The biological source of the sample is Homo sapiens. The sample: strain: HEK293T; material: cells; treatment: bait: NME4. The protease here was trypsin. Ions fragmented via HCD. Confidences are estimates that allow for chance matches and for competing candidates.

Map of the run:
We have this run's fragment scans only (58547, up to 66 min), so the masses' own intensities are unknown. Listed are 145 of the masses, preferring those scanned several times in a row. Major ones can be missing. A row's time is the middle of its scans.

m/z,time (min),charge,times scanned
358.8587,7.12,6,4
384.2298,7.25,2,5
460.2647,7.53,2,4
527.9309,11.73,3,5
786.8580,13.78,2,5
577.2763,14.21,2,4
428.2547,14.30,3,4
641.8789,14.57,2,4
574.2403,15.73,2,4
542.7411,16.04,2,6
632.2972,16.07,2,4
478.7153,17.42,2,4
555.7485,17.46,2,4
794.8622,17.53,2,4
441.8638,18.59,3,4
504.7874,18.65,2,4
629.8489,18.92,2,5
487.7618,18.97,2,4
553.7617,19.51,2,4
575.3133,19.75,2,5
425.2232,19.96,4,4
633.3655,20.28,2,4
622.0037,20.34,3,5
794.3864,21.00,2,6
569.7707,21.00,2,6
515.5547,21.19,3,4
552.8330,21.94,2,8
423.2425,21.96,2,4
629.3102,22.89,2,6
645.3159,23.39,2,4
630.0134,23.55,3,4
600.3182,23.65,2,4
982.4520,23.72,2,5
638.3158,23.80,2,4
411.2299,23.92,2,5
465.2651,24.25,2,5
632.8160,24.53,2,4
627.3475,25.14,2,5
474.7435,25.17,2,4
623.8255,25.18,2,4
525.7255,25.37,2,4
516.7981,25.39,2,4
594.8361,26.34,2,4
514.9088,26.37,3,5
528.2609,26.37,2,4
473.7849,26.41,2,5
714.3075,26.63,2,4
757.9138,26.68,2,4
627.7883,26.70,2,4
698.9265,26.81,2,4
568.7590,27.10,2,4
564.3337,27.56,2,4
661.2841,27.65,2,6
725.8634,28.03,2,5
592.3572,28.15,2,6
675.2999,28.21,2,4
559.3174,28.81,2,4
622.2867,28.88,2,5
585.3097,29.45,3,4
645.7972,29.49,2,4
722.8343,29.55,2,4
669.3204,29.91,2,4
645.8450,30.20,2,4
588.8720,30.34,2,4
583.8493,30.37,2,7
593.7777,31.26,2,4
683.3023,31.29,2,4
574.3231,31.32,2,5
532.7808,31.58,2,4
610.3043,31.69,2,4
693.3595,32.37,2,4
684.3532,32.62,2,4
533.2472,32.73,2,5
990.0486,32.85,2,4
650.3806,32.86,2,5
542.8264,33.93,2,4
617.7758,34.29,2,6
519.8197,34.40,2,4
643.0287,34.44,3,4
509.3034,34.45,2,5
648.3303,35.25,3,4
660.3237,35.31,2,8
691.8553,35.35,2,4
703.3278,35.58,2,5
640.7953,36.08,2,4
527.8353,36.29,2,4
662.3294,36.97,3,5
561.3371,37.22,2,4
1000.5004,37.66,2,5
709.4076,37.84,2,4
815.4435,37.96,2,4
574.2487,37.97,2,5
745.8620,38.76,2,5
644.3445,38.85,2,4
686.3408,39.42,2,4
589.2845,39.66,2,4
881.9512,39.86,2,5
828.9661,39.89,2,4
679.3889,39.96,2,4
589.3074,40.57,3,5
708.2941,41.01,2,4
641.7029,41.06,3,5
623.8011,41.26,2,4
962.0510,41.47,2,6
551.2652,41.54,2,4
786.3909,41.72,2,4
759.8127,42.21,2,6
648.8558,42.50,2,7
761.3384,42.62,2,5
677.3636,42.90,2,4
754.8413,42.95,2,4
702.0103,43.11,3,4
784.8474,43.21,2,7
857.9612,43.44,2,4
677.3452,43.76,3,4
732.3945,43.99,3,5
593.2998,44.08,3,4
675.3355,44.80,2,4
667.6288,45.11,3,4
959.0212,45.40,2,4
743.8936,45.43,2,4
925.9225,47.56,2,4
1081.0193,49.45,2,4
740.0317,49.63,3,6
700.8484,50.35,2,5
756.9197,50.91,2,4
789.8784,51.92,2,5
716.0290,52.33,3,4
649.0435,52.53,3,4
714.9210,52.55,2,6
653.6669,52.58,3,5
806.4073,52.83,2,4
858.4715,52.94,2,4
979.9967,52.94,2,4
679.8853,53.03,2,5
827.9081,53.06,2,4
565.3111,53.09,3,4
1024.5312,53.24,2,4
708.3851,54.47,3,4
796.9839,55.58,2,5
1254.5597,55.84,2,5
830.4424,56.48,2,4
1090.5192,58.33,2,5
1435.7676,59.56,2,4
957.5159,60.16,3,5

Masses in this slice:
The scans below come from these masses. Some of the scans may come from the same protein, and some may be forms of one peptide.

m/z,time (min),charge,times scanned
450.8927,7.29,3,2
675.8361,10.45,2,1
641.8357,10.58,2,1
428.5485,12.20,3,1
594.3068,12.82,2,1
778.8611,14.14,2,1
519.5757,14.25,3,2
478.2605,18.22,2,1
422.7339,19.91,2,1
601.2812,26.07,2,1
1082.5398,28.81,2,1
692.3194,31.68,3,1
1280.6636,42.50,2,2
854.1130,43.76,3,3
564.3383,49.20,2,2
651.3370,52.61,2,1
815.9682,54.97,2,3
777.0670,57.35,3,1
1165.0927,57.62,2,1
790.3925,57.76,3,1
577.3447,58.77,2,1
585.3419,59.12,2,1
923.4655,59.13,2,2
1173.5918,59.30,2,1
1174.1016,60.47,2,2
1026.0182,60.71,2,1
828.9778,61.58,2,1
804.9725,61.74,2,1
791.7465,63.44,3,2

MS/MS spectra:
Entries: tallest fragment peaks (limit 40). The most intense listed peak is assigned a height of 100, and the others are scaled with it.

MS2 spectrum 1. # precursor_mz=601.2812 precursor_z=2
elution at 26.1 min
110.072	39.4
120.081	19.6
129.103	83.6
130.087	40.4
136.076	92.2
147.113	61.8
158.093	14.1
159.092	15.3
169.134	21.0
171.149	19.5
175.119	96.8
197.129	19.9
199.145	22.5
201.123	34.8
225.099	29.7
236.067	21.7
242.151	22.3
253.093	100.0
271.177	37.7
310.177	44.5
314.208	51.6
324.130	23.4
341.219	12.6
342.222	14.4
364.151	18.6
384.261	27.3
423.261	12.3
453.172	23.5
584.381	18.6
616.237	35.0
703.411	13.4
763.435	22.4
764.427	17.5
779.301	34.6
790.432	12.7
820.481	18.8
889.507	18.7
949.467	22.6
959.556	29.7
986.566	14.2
Match: DHAEYYLYK [near certain, 99%]
Assignments: {"110.072": "imm H", "129.103": "y1-H2O+", "130.087": "y1-NH3+", "136.076": "imm Y", "147.113": "y1+", "225.099": "a2+", "253.093": "b2+", "310.177": "y2+", "324.130": "b3+", "364.151": "internal AEY", "423.261": "y3+", "453.172": "b4+", "616.237": "b5+", "779.301": "b6+", "949.467": "y7+"}

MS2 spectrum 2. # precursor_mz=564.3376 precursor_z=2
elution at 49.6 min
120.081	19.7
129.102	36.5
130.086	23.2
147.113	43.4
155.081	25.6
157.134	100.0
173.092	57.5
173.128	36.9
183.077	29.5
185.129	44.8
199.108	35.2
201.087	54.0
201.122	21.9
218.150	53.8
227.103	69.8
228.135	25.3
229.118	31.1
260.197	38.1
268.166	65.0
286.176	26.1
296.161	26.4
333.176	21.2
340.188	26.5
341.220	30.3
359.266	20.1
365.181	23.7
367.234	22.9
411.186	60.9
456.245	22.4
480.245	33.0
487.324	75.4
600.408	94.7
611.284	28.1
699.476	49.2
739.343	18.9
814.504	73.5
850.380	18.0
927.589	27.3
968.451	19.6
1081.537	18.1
Match: EALDVLGAVLK [near certain, 99%]
Assignments: {"129.102": "y1-H2O+", "130.086": "y1-NH3+", "147.113": "y1+", "173.092": "a2+", "183.077": "b2-H2O+", "201.087": "b2+", "201.122": "internal LD-CO", "228.135": "internal GAV", "229.118": "internal LD", "260.197": "y2+", "286.176": "a3+", "296.161": "b3-H2O+", "341.220": "internal VLGA", "359.266": "y3+", "411.186": "b4-H2O+", "487.324": "y5+", "600.408": "y6+", "699.476": "y7+", "814.504": "y8+", "927.589": "y9+"}
Likely interfering peptide: ALTVPELTQQMFDAK (3+), giving b2+ 185.129, y2+ 218.150, y3+ 333.176, y4+ 480.245, y5+ 611.284, y6+ 739.343, y8+ 968.451, y9+ 1081.537

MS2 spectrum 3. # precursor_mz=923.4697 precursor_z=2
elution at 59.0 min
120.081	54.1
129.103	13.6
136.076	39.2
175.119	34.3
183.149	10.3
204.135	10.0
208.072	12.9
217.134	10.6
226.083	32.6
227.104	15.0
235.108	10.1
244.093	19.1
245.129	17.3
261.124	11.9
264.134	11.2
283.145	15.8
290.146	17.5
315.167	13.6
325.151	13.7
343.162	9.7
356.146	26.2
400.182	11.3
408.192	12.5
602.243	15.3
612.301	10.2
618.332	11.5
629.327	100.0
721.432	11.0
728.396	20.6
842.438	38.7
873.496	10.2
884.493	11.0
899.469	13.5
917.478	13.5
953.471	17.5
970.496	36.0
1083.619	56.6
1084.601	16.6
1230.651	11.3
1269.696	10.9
Match: [Acetyl]-NSVGFSSQLYGYALLGK [long shot, 35%]
Assignments: {"120.081": "imm F", "129.103": "y1-H2O+", "136.076": "imm Y", "204.135": "y2+", "226.083": "b2-H2O+", "244.093": "b2+", "315.167": "a3+", "325.151": "b3-H2O+", "343.162": "b3+", "400.182": "b4+", "721.432": "y7+", "884.493": "y8+"}

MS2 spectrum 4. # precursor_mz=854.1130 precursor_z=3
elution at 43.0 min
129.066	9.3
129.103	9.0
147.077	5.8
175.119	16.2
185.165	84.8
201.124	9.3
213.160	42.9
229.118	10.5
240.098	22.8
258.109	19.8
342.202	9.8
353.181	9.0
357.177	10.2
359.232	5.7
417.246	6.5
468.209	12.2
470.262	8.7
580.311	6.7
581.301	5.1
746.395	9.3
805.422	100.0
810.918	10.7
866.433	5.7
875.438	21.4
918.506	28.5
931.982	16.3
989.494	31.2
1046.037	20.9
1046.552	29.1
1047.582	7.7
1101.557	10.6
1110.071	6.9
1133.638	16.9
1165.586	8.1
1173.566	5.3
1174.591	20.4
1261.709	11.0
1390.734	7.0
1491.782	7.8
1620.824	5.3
Match: LVEQLDIEETEQSKLPQYLER [near certain, 99%]
Assignments: {"175.119": "y1+", "185.165": "a2+", "201.124": "internal VE-CO", "213.160": "b2+", "229.118": "internal VE", "240.098": "internal EQ-H2O", "258.109": "internal EQ", "342.202": "b3+", "357.177": "internal VEQ", "417.246": "y3+", "470.262": "b4+", "580.311": "y4+", "746.395": "y12++", "805.422": "y6+", "810.918": "y13++", "866.433": "y14-H2O++", "875.438": "y14++", "918.506": "y7+", "931.982": "y15++", "989.494": "y16++", "1046.037": "y17++", "1101.557": "y18-NH3++", "1110.071": "y18++", "1133.638": "y9+", "1165.586": "y19-H2O++", "1174.591": "y19++", "1390.734": "y11+", "1491.782": "y12+", "1620.824": "y13+"}

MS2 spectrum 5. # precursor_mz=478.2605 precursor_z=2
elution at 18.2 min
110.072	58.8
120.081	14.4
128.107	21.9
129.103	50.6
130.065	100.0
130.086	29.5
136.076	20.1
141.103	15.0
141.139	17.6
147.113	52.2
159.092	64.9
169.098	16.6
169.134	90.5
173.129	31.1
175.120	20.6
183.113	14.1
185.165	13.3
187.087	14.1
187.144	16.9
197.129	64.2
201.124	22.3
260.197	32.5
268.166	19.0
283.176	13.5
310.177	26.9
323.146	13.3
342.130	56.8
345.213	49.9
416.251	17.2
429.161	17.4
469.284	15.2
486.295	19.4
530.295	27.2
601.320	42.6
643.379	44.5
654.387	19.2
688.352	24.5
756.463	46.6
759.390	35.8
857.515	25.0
Match: [Delta:H(2)C(2)]-VAASPEDIK [very likely, 85%]
Assignments: {"129.103": "y1-H2O+", "130.086": "y1-NH3+", "147.113": "y1+", "169.134": "a2+", "197.129": "b2+", "260.197": "y2+", "268.166": "b3+", "342.130": "internal PED", "429.161": "internal SPED", "601.320": "y5+", "688.352": "y6+", "759.390": "y7+"}

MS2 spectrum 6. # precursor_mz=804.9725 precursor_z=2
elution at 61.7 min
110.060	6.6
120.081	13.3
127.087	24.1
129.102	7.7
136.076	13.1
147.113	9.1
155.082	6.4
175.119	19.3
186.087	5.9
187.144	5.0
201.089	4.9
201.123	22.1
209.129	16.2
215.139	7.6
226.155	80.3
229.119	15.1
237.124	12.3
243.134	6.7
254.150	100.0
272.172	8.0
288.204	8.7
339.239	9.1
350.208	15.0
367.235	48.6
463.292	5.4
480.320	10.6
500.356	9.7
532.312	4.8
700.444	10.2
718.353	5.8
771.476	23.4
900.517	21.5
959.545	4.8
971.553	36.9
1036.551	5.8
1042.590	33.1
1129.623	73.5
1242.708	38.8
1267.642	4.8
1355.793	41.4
Match: [Delta:H(2)C(2)]-QVLLSAAEAAEVILR [likely, 65%]
Assignments: {"127.087": "a1+", "155.082": "b1+", "175.119": "y1+", "201.089": "internal AE", "201.123": "internal LS", "226.155": "a2+", "229.119": "internal EV", "237.124": "b2-NH3+", "254.150": "b2+", "288.204": "y2+", "339.239": "a3+", "350.208": "b3-NH3+", "367.235": "b3+", "463.292": "b4-NH3+", "480.320": "b4+", "500.356": "y4+", "771.476": "y7+", "900.517": "y8+", "971.553": "y9+", "1042.590": "y10+", "1129.623": "y11+", "1242.708": "y12+", "1355.793": "y13+"}

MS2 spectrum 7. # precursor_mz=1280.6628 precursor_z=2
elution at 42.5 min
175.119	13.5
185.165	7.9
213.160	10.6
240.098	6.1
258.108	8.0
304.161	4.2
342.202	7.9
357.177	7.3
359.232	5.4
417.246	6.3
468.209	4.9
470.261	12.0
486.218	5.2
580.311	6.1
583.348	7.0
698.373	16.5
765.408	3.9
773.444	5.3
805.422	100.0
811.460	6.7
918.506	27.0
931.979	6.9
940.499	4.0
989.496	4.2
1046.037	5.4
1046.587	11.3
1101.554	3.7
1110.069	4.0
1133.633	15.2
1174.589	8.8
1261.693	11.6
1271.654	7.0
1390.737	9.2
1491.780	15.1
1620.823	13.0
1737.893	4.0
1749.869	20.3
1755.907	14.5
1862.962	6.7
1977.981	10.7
The same neutral mass as scan 4, at another charge. Shared peaks include that scan's y11+, y12+, y13+, y15++, y16++, y17++, y18++ and y19++.
Match: LVEQLDIEETEQSKLPQYLER [near certain, 99%]
Assignments: {"175.119": "y1+", "185.165": "a2+", "213.160": "b2+", "240.098": "internal EQ-H2O", "258.108": "internal EQ", "304.161": "y2+", "342.202": "b3+", "357.177": "internal VEQ", "417.246": "y3+", "470.261": "b4+", "486.218": "internal EQLD", "580.311": "y4+", "583.348": "b5+", "698.373": "b6+", "805.422": "y6+", "811.460": "b7+", "918.506": "y7+", "931.979": "y15++", "940.499": "b8+", "989.496": "y16++", "1046.037": "y17++", "1101.554": "y18-NH3++", "1110.069": "y18++", "1133.633": "y9+", "1174.589": "y19++", "1261.693": "y10+", "1271.654": "parent-H2O++", "1390.737": "y11+", "1491.780": "y12+", "1620.823": "y13+", "1737.893": "b15-H2O+", "1749.869": "y14+", "1755.907": "b15+", "1862.962": "y15+", "1977.981": "y16+"}

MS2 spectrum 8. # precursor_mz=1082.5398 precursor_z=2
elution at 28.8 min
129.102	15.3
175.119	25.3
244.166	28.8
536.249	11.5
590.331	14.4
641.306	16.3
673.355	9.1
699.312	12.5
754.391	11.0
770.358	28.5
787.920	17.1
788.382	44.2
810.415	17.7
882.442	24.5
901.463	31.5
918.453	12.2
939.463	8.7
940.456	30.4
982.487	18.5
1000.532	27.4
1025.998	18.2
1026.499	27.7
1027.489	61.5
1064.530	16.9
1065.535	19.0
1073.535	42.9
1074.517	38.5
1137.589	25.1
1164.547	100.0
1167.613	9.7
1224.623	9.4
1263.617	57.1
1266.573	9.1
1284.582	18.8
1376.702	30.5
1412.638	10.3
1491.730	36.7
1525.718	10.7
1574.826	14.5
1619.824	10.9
Match: ISGASEKDIVHSGLAYTMER [near certain, 99%]
Assignments: {"175.119": "y1+", "536.249": "y4+", "673.355": "b7+", "699.312": "y5+", "770.358": "y6+", "788.382": "b8+", "810.415": "y14++", "901.463": "b9+", "918.453": "y16++", "940.456": "y8+", "982.487": "y18++", "1000.532": "b10+", "1025.998": "y19++", "1026.499": "y19++ isotope", "1027.489": "y9+", "1073.535": "parent-H2O++", "1137.589": "b11+", "1164.547": "y10+", "1224.623": "b12+", "1263.617": "y11+", "1376.702": "y12+", "1491.730": "y13+", "1619.824": "y14+"}

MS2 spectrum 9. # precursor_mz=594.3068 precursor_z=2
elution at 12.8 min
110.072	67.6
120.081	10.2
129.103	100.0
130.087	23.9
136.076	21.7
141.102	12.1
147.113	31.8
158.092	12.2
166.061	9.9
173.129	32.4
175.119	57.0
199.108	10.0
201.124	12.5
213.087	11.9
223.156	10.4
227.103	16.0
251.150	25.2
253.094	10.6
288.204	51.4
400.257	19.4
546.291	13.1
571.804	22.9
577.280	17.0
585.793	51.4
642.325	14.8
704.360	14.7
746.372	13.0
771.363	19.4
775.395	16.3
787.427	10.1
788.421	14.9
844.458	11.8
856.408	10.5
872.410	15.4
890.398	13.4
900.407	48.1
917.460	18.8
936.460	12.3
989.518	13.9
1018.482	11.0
Match: NRELEEELR [near certain, 99%]
Assignments: {"158.092": "y1-NH3+", "175.119": "y1+", "288.204": "y2+", "546.291": "y4+", "585.793": "parent-NH3++", "642.325": "b5+", "771.363": "b6+", "788.421": "y6+", "872.410": "a7+", "900.407": "b7+", "917.460": "y7+"}

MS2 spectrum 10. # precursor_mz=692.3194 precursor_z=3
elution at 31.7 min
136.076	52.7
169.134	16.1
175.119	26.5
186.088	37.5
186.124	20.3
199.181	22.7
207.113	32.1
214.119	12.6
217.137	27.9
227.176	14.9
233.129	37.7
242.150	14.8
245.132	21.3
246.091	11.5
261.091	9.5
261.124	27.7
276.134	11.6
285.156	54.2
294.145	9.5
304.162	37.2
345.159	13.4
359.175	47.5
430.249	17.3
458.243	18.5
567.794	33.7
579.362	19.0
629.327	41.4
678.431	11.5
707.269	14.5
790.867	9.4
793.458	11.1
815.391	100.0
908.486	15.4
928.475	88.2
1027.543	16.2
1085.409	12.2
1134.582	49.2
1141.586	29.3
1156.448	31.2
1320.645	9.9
Match: AYPYMEGEPEDDVYLKR [near certain, 99%]
Assignments: {"136.076": "imm Y", "175.119": "y1+", "207.113": "a2+", "567.794": "y9++", "579.362": "y4+", "678.431": "y5+", "707.269": "internal PYMEGE", "790.867": "y13++", "793.458": "y6+", "908.486": "y7+", "1134.582": "y9+", "1320.645": "y11+"}

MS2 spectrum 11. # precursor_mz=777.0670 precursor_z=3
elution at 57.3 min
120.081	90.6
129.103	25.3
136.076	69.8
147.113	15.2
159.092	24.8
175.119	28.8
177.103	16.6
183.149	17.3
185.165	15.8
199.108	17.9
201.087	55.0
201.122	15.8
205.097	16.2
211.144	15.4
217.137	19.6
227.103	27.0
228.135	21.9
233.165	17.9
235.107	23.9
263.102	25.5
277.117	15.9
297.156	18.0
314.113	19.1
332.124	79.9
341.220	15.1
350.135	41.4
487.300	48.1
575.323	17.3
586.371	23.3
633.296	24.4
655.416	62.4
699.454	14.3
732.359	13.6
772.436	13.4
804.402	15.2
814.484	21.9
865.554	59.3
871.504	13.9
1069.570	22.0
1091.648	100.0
Match: MLPTIIADNAGYD[Dehydrated]SADLVAQLR [long shot, 20%]; or MLPTIIADNAGYDS[Dehydrated]ADLVAQLR [long shot, 15%]
Localization is not certain.
Assignments, taking the likeliest candidate: {"136.076": "imm Y", "175.119": "y1+", "217.137": "a2+", "487.300": "y4+", "586.371": "y5+", "699.454": "y6+", "814.484": "y7+", "1069.570": "y10+"}

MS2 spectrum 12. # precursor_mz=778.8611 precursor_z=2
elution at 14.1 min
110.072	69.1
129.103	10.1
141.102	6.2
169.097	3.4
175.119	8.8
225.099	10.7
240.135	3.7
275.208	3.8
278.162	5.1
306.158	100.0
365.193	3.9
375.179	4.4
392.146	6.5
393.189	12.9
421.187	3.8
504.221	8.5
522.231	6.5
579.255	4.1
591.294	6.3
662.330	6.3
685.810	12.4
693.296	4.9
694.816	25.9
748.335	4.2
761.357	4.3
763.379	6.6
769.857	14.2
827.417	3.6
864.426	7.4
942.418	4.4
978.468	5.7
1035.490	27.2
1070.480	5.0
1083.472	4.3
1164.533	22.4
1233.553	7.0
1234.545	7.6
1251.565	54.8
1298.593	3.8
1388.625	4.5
Match: [Delta:H(2)C(2)]-AAHSEGNTTAGLDMR [very likely, 85%]
Assignments: {"110.072": "imm H", "141.102": "a2+", "169.097": "b2+", "175.119": "y1+", "225.099": "internal HS", "278.162": "a3+", "306.158": "b3+", "365.193": "a4+", "375.179": "b4-H2O+", "393.189": "b4+", "421.187": "y3+", "504.221": "b5-H2O+", "522.231": "b5+", "579.255": "b6+", "591.294": "y5+", "662.330": "y6+", "685.810": "y13-H2O++", "693.296": "b7+", "694.816": "y13++", "763.379": "y7+", "769.857": "parent-H2O++", "864.426": "y8+", "978.468": "y9+", "1035.490": "y10+", "1164.533": "y11+", "1233.553": "b13-H2O+", "1234.545": "b13-NH3+", "1251.565": "b13+", "1388.625": "y13+"}

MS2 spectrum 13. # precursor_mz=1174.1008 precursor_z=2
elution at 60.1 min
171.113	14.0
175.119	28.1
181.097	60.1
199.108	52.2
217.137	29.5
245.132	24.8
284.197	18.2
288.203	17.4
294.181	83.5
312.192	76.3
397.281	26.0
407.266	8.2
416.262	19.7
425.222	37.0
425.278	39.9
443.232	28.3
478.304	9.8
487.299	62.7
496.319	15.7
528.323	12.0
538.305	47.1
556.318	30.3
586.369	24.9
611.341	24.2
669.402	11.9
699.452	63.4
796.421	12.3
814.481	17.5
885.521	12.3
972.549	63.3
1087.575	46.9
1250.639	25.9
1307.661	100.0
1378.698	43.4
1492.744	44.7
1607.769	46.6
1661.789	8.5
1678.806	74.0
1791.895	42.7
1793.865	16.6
Match: MLPTIIADNAGYDSADLVAQLR [near certain, 99%]
Assignments: {"171.113": "internal VA", "175.119": "y1+", "181.097": "internal PT-H2O", "199.108": "internal PT", "217.137": "a2+", "245.132": "b2+", "284.197": "internal LVA", "288.203": "y2+", "294.181": "internal LPT-H2O", "312.192": "internal LPT", "416.262": "y3+", "425.222": "b4-H2O+", "425.278": "internal LPTI", "443.232": "b4+", "487.299": "y4+", "528.323": "a5+", "538.305": "b5-H2O+", "556.318": "b5+", "586.369": "y5+", "611.341": "internal PTIIAD", "669.402": "b6+", "699.452": "y6+", "814.481": "y7+", "885.521": "y8+", "972.549": "y9+", "1087.575": "y10+", "1250.639": "y11+", "1307.661": "y12+", "1378.698": "y13+", "1492.744": "y14+", "1607.769": "y15+", "1661.789": "y16-NH3+", "1678.806": "y16+", "1791.895": "y17+"}

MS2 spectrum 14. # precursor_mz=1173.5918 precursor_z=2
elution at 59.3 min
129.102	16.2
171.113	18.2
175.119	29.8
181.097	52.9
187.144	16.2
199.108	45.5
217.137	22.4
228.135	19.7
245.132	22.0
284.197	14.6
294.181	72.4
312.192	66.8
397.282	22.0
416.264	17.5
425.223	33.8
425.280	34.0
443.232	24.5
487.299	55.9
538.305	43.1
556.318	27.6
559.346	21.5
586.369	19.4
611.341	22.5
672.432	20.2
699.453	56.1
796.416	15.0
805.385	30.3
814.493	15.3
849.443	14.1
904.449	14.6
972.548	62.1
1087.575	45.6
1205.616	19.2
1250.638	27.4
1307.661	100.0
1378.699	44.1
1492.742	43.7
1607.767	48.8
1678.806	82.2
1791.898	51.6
Match: no confident match

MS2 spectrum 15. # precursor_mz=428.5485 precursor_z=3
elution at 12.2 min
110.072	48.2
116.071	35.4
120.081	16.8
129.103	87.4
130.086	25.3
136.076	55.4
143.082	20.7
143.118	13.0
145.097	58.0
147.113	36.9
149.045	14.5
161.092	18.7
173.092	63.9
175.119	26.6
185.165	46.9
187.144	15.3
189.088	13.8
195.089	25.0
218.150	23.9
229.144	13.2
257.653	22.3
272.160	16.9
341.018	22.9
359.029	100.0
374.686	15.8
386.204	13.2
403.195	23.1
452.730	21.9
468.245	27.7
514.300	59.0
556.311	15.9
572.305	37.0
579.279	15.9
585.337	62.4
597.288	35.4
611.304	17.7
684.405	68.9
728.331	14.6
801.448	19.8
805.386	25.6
Match: GKEAVAMESYAK [near certain, 99%]
Assignments: {"129.103": "y1-H2O+", "130.086": "y1-NH3+", "136.076": "imm Y", "147.113": "y1+", "218.150": "y2+", "386.204": "b4+", "468.245": "y4+", "556.311": "b6+", "579.279": "y5-H2O+", "597.288": "y5+", "728.331": "y6+"}

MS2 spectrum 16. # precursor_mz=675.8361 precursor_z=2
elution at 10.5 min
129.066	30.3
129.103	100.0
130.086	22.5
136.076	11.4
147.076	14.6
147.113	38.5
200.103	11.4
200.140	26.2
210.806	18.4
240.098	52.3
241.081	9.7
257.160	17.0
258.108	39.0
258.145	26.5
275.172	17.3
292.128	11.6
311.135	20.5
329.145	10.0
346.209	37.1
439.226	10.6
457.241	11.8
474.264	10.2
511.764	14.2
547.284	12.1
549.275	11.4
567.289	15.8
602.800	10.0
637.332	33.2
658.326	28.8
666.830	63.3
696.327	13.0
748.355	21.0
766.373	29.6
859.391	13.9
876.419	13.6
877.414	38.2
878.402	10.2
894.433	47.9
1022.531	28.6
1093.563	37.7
Match: EQAKQEYQAQK [near certain, 99%]
Assignments: {"129.103": "y1-H2O+", "130.086": "y1-NH3+", "136.076": "imm Y", "147.113": "y1+", "200.103": "internal QA", "200.140": "internal AK", "240.098": "b2-H2O+", "241.081": "b2-NH3+", "257.160": "y2-H2O+", "258.108": "b2+", "258.145": "y2-NH3+", "275.172": "y2+", "292.128": "internal YQ", "311.135": "b3-H2O+", "329.145": "b3+", "346.209": "y3+", "439.226": "b4-H2O+", "457.241": "b4+", "474.264": "y4+", "511.764": "y8++", "547.284": "y9++", "567.289": "b5-H2O+", "602.800": "y10-NH3++", "637.332": "y5+", "666.830": "parent-H2O++", "696.327": "b6-H2O+", "748.355": "y6-H2O+", "766.373": "y6+", "859.391": "b7-H2O+", "876.419": "y7-H2O+", "877.414": "b7+", "894.433": "y7+", "1022.531": "y8+", "1093.563": "y9+"}

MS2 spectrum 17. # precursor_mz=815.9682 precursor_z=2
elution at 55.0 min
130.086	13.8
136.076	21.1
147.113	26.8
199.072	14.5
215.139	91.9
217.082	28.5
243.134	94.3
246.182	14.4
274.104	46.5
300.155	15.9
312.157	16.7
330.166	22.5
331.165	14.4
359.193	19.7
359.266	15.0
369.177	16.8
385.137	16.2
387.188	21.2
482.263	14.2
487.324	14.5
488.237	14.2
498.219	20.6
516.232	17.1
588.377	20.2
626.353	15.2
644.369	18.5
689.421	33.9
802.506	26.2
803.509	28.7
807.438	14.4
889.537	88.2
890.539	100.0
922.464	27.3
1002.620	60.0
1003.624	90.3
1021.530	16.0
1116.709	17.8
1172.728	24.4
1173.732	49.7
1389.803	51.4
Match: IESEGLLSLTTQLVK [near certain, 99%]
Assignments: {"130.086": "y1-NH3+", "147.113": "y1+", "199.072": "internal ES-H2O", "215.139": "a2+", "217.082": "internal ES", "243.134": "b2+", "246.182": "y2+", "274.104": "internal SEG", "300.155": "internal EGL", "312.157": "b3-H2O+", "330.166": "b3+", "331.165": "internal TTQ", "359.266": "y3+", "387.188": "internal SEGL", "487.324": "y4+", "488.237": "a5+", "498.219": "b5-H2O+", "516.232": "b5+", "588.377": "y5+", "689.421": "y6+", "802.506": "y7+", "889.537": "y8+", "890.539": "y8+ isotope", "1002.620": "y9+", "1172.728": "y11+"}

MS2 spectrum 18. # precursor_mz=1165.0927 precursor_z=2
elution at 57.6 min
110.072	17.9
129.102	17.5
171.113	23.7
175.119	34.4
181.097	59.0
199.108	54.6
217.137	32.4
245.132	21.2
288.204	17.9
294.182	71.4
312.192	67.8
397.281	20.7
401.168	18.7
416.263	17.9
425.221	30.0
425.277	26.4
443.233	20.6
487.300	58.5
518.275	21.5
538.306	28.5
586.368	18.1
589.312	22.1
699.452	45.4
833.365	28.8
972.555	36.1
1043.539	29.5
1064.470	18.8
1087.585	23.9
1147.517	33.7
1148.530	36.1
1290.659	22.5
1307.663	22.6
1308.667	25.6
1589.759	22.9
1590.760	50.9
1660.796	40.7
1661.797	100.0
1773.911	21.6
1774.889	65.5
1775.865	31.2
Against scan 13, this peptide measures about 18.02 Da lighter. The peaks in common include that scan's y2+, y3+, y4+, y5+, y6+, y9+, y10+ and y12+. Moved by the same mass: scan 13's y15+ to 1589.759, y16+ to 1660.796.
Match: MLPTIIAD[Dehydrated]NAGYDSADLVAQLR [very likely, 85%]
Assignments: {"175.119": "y1+", "217.137": "a2+", "245.132": "b2+", "288.204": "y2+", "294.182": "internal LPT-H2O", "312.192": "internal LPT", "416.263": "y3+", "425.221": "b4-H2O+", "425.277": "internal LPTI", "443.233": "b4+", "487.300": "y4+", "538.306": "b5-H2O+", "586.368": "y5+", "699.452": "y6+", "972.555": "y9+", "1087.585": "y10+", "1307.663": "y12+", "1308.667": "y12+ isotope", "1589.759": "y15+", "1660.796": "y16+"}

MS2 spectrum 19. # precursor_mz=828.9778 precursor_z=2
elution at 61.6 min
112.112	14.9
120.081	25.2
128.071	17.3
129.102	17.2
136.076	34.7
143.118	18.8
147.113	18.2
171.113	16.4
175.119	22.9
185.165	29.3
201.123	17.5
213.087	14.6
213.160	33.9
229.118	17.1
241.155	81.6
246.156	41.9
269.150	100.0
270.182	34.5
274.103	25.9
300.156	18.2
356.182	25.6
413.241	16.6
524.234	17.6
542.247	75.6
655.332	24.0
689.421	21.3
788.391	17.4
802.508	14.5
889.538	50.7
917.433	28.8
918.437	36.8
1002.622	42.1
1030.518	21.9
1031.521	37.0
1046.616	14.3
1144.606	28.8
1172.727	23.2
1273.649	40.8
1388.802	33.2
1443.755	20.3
Compared with scan 17, the neutral mass is about 26.02 Da heavier. The peaks in common include that scan's y1+, y6+, y7+, y8+, y9+ and y11+. Shifted by that mass: scan 17's b2+ to 269.150, b3+ to 356.182, b5+ to 542.247.
Match: [Delta:H(2)C(2)]-IESEGLLSLTTQLVK [likely, 80%]
Assignments: {"112.112": "a1+", "129.102": "y1-H2O+", "143.118": "internal GL-CO", "147.113": "y1+", "171.113": "internal GL", "185.165": "internal LV-CO", "201.123": "internal LS", "213.160": "internal LV", "241.155": "a2+", "269.150": "b2+", "274.103": "internal SEG", "300.156": "internal EGL", "356.182": "b3+", "413.241": "internal EGLL", "524.234": "b5-H2O+", "542.247": "b5+", "655.332": "b6+", "689.421": "y6+", "802.508": "y7+", "889.538": "y8+", "1002.622": "y9+", "1172.727": "y11+", "1388.802": "y13+"}

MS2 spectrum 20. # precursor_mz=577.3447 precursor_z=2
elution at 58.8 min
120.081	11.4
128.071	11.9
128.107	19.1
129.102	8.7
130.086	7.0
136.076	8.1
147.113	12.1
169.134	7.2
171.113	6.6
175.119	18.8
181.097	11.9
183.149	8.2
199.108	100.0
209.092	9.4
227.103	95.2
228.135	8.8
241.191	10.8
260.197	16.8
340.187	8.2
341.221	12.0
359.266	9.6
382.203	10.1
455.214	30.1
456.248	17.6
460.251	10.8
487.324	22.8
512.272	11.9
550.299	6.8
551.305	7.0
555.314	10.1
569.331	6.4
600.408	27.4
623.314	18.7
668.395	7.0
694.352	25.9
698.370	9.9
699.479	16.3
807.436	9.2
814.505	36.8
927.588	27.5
Relative to scan 2, this peptide measures about 26.01 Da heavier. Recurring here: scan 2's y1+, y2+, y3+, y5+, y6+, y7+, y8+ and y9+. Shifted by that mass: that scan's b2+ to 227.103.
Match: [Delta:H(2)C(2)]-EALDVLGAVLK [very likely, 90%]
Assignments: {"128.071": "a1+", "129.102": "y1-H2O+", "130.086": "y1-NH3+", "147.113": "y1+", "171.113": "internal LG", "199.108": "a2+", "209.092": "b2-H2O+", "227.103": "b2+", "228.135": "internal GAV", "260.197": "y2+", "340.187": "b3+", "341.221": "internal VLGA", "359.266": "y3+", "455.214": "b4+", "487.324": "y5+", "600.408": "y6+", "699.479": "y7+", "814.505": "y8+", "927.588": "y9+"}

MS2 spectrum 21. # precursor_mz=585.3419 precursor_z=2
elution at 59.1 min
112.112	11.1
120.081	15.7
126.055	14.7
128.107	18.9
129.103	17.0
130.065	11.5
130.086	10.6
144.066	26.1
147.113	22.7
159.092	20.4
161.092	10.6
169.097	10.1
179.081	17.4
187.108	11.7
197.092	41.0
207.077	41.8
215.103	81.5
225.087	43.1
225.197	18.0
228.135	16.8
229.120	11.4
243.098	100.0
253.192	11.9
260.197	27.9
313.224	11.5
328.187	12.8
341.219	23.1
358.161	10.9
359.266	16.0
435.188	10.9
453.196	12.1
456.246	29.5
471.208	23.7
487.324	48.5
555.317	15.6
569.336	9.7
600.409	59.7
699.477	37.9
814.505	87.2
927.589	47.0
Relative to scan 2, the neutral mass is about 42.01 Da heavier. Shared peaks include that scan's y1+, y2+, y3+, y5+, y6+, y7+, y8+ and y9+. Shifted by that mass: scan 2's b2+ to 243.098.
Match: [Acetyl]-EALDVLGAVLK [likely, 75%]
Assignments: {"129.103": "y1-H2O+", "130.086": "y1-NH3+", "144.066": "a1+", "147.113": "y1+", "215.103": "a2+", "225.087": "b2-H2O+", "228.135": "internal GAV", "229.120": "internal LD", "243.098": "b2+", "260.197": "y2+", "328.187": "a3+", "341.219": "internal VLGA", "359.266": "y3+", "453.196": "b4-H2O+", "471.208": "b4+", "487.324": "y5+", "600.409": "y6+", "699.477": "y7+", "814.505": "y8+", "927.589": "y9+"}

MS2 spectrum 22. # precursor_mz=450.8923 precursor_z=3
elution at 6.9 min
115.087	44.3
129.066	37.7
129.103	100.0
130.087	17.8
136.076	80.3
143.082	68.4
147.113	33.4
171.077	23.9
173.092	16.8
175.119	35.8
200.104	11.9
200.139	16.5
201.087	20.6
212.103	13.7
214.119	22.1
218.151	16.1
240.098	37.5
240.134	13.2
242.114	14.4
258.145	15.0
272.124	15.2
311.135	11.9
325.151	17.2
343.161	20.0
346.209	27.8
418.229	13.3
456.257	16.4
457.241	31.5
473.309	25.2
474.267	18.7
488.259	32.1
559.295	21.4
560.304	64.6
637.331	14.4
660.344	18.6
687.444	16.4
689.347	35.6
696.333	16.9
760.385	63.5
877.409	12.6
The same neutral mass as scan 16, at another charge, but 4 min earlier. Shared peaks include that scan's b4+, b7+, y1+, y3+, y4+ and y5+.
Match: EQAKQEYQAQK [near certain, 99%]
Assignments: {"129.103": "y1-H2O+", "130.087": "y1-NH3+", "136.076": "imm Y", "147.113": "y1+", "240.098": "b2-H2O+", "258.145": "y2-NH3+", "311.135": "b3-H2O+", "346.209": "y3+", "456.257": "y4-H2O+", "457.241": "b4+", "474.267": "y4+", "637.331": "y5+", "696.333": "b6-H2O+", "877.409": "b7+"}

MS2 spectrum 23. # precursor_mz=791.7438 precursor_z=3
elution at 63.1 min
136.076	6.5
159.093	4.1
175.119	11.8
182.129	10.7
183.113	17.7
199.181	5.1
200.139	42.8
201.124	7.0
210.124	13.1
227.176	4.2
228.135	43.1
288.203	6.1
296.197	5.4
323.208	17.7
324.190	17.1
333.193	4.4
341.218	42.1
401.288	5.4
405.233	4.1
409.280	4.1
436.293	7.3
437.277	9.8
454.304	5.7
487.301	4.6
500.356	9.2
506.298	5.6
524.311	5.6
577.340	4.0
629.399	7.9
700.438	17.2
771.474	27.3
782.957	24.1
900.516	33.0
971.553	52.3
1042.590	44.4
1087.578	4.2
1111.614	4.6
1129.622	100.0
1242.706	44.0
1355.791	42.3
Match: no reliable match

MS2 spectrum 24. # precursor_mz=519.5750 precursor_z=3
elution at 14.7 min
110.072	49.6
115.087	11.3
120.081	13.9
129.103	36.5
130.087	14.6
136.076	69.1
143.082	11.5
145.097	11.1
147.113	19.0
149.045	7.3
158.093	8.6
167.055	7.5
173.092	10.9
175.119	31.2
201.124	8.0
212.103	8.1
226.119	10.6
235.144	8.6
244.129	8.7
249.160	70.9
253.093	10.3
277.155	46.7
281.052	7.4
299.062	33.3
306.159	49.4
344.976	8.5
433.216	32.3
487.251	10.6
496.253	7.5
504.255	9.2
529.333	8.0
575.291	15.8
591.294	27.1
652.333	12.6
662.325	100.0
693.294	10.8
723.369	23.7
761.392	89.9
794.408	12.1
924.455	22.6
Match: [Delta:H(2)C(2)]-AAHSEGNTTAGLDMR [long shot, 25%]
Assignments: {"110.072": "imm H", "158.093": "y1-NH3+", "175.119": "y1+", "306.159": "b3+", "591.294": "y5+", "662.325": "y6+", "693.294": "b7+"}

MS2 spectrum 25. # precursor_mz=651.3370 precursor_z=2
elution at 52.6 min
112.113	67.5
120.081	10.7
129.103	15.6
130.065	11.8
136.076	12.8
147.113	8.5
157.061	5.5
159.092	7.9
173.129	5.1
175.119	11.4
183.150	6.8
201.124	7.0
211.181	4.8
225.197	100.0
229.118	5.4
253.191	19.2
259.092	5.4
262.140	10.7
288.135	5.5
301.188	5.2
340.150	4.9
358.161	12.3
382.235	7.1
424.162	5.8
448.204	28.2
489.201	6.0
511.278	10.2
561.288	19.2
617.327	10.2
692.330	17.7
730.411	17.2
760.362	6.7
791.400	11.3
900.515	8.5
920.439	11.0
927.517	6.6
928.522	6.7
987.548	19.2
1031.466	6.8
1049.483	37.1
Match: [Delta:H(2)C(2)]-LIEEVMIGEDK [likely, 75%]
Assignments: {"112.113": "a1+", "129.103": "y1-H2O+", "147.113": "y1+", "201.124": "internal EV-CO", "225.197": "a2+", "229.118": "internal EV", "253.191": "b2+", "259.092": "internal EE", "262.140": "y2+", "340.150": "internal EEV-H2O", "358.161": "internal EEV", "382.235": "b3+", "448.204": "y4+", "489.201": "internal EEVM", "511.278": "b4+", "561.288": "y5+", "692.330": "y6+", "791.400": "y7+", "920.439": "y8+", "1031.466": "y9-H2O+", "1049.483": "y9+"}

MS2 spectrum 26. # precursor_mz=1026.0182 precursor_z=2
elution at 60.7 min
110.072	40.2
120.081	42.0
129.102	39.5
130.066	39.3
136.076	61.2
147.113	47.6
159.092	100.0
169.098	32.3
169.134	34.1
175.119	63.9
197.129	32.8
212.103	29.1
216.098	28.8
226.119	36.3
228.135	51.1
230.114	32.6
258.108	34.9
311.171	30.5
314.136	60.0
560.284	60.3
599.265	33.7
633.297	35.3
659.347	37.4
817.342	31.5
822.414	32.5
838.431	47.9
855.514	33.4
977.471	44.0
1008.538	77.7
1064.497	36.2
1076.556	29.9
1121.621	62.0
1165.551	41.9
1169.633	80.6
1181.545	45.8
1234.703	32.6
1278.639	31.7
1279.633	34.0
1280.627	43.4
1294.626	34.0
Match: [Delta:H(2)C(2)]-EGTIGDM[Oxidation]AILGITESFQVK [long shot, 35%]
Assignments: {"120.081": "imm F", "129.102": "y1-H2O+", "147.113": "y1+", "314.136": "b3+", "599.265": "b6+", "817.342": "b8+", "838.431": "y7+", "1008.538": "y9+", "1121.621": "y10+", "1234.703": "y11+"}

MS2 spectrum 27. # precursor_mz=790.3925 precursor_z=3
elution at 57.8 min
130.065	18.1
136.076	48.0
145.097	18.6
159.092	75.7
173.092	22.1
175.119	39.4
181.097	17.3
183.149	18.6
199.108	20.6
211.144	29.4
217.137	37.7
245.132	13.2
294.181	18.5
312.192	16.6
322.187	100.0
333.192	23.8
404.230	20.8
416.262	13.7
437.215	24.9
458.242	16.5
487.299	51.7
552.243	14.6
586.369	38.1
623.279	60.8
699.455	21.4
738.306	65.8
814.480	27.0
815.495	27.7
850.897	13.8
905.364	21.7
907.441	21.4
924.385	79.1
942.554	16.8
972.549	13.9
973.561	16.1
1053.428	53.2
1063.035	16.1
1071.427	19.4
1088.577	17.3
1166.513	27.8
Match: MLPTIIADNAGYDSADLVAQLR with a sodium ion in place of a proton (+21.982 Da); the site is not settled [toss-up, 40%]
Assignments: {"136.076": "imm Y", "175.119": "y1+", "217.137": "a2+", "245.132": "b2+", "294.181": "internal LPT-H2O", "312.192": "internal LPT", "416.262": "y3+", "487.299": "y4+", "586.369": "y5+", "699.455": "y6+", "814.480": "y7+", "850.897": "y16++", "907.441": "y17++", "972.549": "y9+", "973.561": "y9+ isotope", "1063.035": "y20++"}

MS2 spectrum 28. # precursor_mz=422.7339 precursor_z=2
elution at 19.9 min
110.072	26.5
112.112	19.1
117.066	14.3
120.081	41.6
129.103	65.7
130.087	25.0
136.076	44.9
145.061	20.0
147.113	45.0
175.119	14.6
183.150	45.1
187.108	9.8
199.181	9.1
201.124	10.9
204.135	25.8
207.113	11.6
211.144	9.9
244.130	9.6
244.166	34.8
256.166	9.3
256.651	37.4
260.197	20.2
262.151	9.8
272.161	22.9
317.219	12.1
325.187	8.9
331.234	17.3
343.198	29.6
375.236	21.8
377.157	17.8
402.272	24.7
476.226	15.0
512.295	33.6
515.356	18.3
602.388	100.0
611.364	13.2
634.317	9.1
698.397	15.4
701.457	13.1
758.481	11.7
Match: unknown

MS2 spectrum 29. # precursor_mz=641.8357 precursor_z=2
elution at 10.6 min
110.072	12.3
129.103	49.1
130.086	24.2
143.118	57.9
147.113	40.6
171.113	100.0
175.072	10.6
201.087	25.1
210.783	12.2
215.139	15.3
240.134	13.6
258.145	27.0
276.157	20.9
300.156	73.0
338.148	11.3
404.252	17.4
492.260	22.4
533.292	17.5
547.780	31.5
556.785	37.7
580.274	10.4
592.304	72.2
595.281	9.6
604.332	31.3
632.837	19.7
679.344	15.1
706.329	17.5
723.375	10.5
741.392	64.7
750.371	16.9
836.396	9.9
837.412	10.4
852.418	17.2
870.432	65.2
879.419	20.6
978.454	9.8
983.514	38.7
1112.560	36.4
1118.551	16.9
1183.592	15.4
Match: VAEIEHAEKEK [near certain, 99%]
Assignments: {"110.072": "imm H", "129.103": "y1-H2O+", "130.086": "y1-NH3+", "143.118": "a2+", "147.113": "y1+", "171.113": "b2+", "201.087": "internal AE", "258.145": "y2-H2O+", "276.157": "y2+", "300.156": "b3+", "338.148": "internal EHA", "404.252": "y3+", "492.260": "y8++", "533.292": "y4+", "547.780": "y9-H2O++", "556.785": "y9++", "592.304": "y10++", "604.332": "y5+", "632.837": "parent-H2O++", "679.344": "b6+", "723.375": "y6-H2O+", "741.392": "y6+", "750.371": "b7+", "852.418": "y7-H2O+", "870.432": "y7+", "879.419": "b8+", "983.514": "y8+", "1112.560": "y9+", "1118.551": "b10-H2O+", "1183.592": "y10+"}

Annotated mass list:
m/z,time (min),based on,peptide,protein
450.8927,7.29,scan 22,EQAKQEYQAQK,MRPS27
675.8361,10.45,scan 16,EQAKQEYQAQK,MRPS27
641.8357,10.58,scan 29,VAEIEHAEKEK,CCT2
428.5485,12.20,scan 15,GKEAVAMESYAK,CCT2
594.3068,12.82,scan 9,NRELEEELR,SPAG9
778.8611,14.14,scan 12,[Delta:H(2)C(2)]-AAHSEGNTTAGLDMR,CCT2
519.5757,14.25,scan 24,[Delta:H(2)C(2)]-AAHSEGNTTAGLDMR (only a guess),"CCT2, if the peptide is right"
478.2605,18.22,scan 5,[Delta:H(2)C(2)]-VAASPEDIK,MRPS27
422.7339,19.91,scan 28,unlabelled,-
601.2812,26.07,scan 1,DHAEYYLYK,MRPS27
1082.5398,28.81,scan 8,ISGASEKDIVHSGLAYTMER,GLUD1
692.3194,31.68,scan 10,AYPYMEGEPEDDVYLKR,MRPL1
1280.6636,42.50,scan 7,LVEQLDIEETEQSKLPQYLER,MRPS27
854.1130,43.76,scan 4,LVEQLDIEETEQSKLPQYLER,MRPS27
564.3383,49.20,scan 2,EALDVLGAVLK,MRPS27
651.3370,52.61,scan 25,[Delta:H(2)C(2)]-LIEEVMIGEDK (uncertain),"CCT2, if the peptide is right"
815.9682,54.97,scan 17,IESEGLLSLTTQLVK,MRPS27
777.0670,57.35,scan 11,MLPTIIADNAGYD[Dehydrated]SADLVAQLR (only a guess),"CCT2, if the peptide is right"
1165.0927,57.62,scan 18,MLPTIIAD[Dehydrated]NAGYDSADLVAQLR,CCT2
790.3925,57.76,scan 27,MLPTIIADNAGYDSADLVAQLR + a sodium ion in place of a proton (+21.982 Da) (site open) (only a guess),"CCT2, if the peptide is right"
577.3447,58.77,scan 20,[Delta:H(2)C(2)]-EALDVLGAVLK,MRPS27
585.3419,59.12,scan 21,[Acetyl]-EALDVLGAVLK (uncertain),"MRPS27, if the peptide is right"
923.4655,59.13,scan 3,[Acetyl]-NSVGFSSQLYGYALLGK (only a guess),"MRPS27, if the peptide is right"
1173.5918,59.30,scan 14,unlabelled,-
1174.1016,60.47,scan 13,MLPTIIADNAGYDSADLVAQLR,CCT2
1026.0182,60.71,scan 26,[Delta:H(2)C(2)]-EGTIGDM[Oxidation]AILGITESFQVK (only a guess),"CCT2, if the peptide is right"
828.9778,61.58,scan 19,[Delta:H(2)C(2)]-IESEGLLSLTTQLVK (uncertain),"MRPS27, if the peptide is right"
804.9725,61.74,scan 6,[Delta:H(2)C(2)]-QVLLSAAEAAEVILR (uncertain),"CCT2, if the peptide is right"
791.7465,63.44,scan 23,unlabelled,-

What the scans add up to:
- Scans 1, 2, 4, 5, 7, 16, 17, 20 and 22: 6 peptides of Small ribosomal subunit protein mS27 (MRPS27, Q92552). These scans cover residues 86-94, 266-274, 278-288, 313-333, 347-361 and 398-408 of its 414 residues. Scans 3, 19 and 21 may belong here too.
- Scans 12, 13, 15, 18 and 29: 4 peptides of T-complex protein 1 subunit beta (CCT2, P78371). These scans cover residues 264-274, 430-441 and 445-481 of its 535 residues. Scans 6, 11, 24, 25, 26 and 27 may belong here too.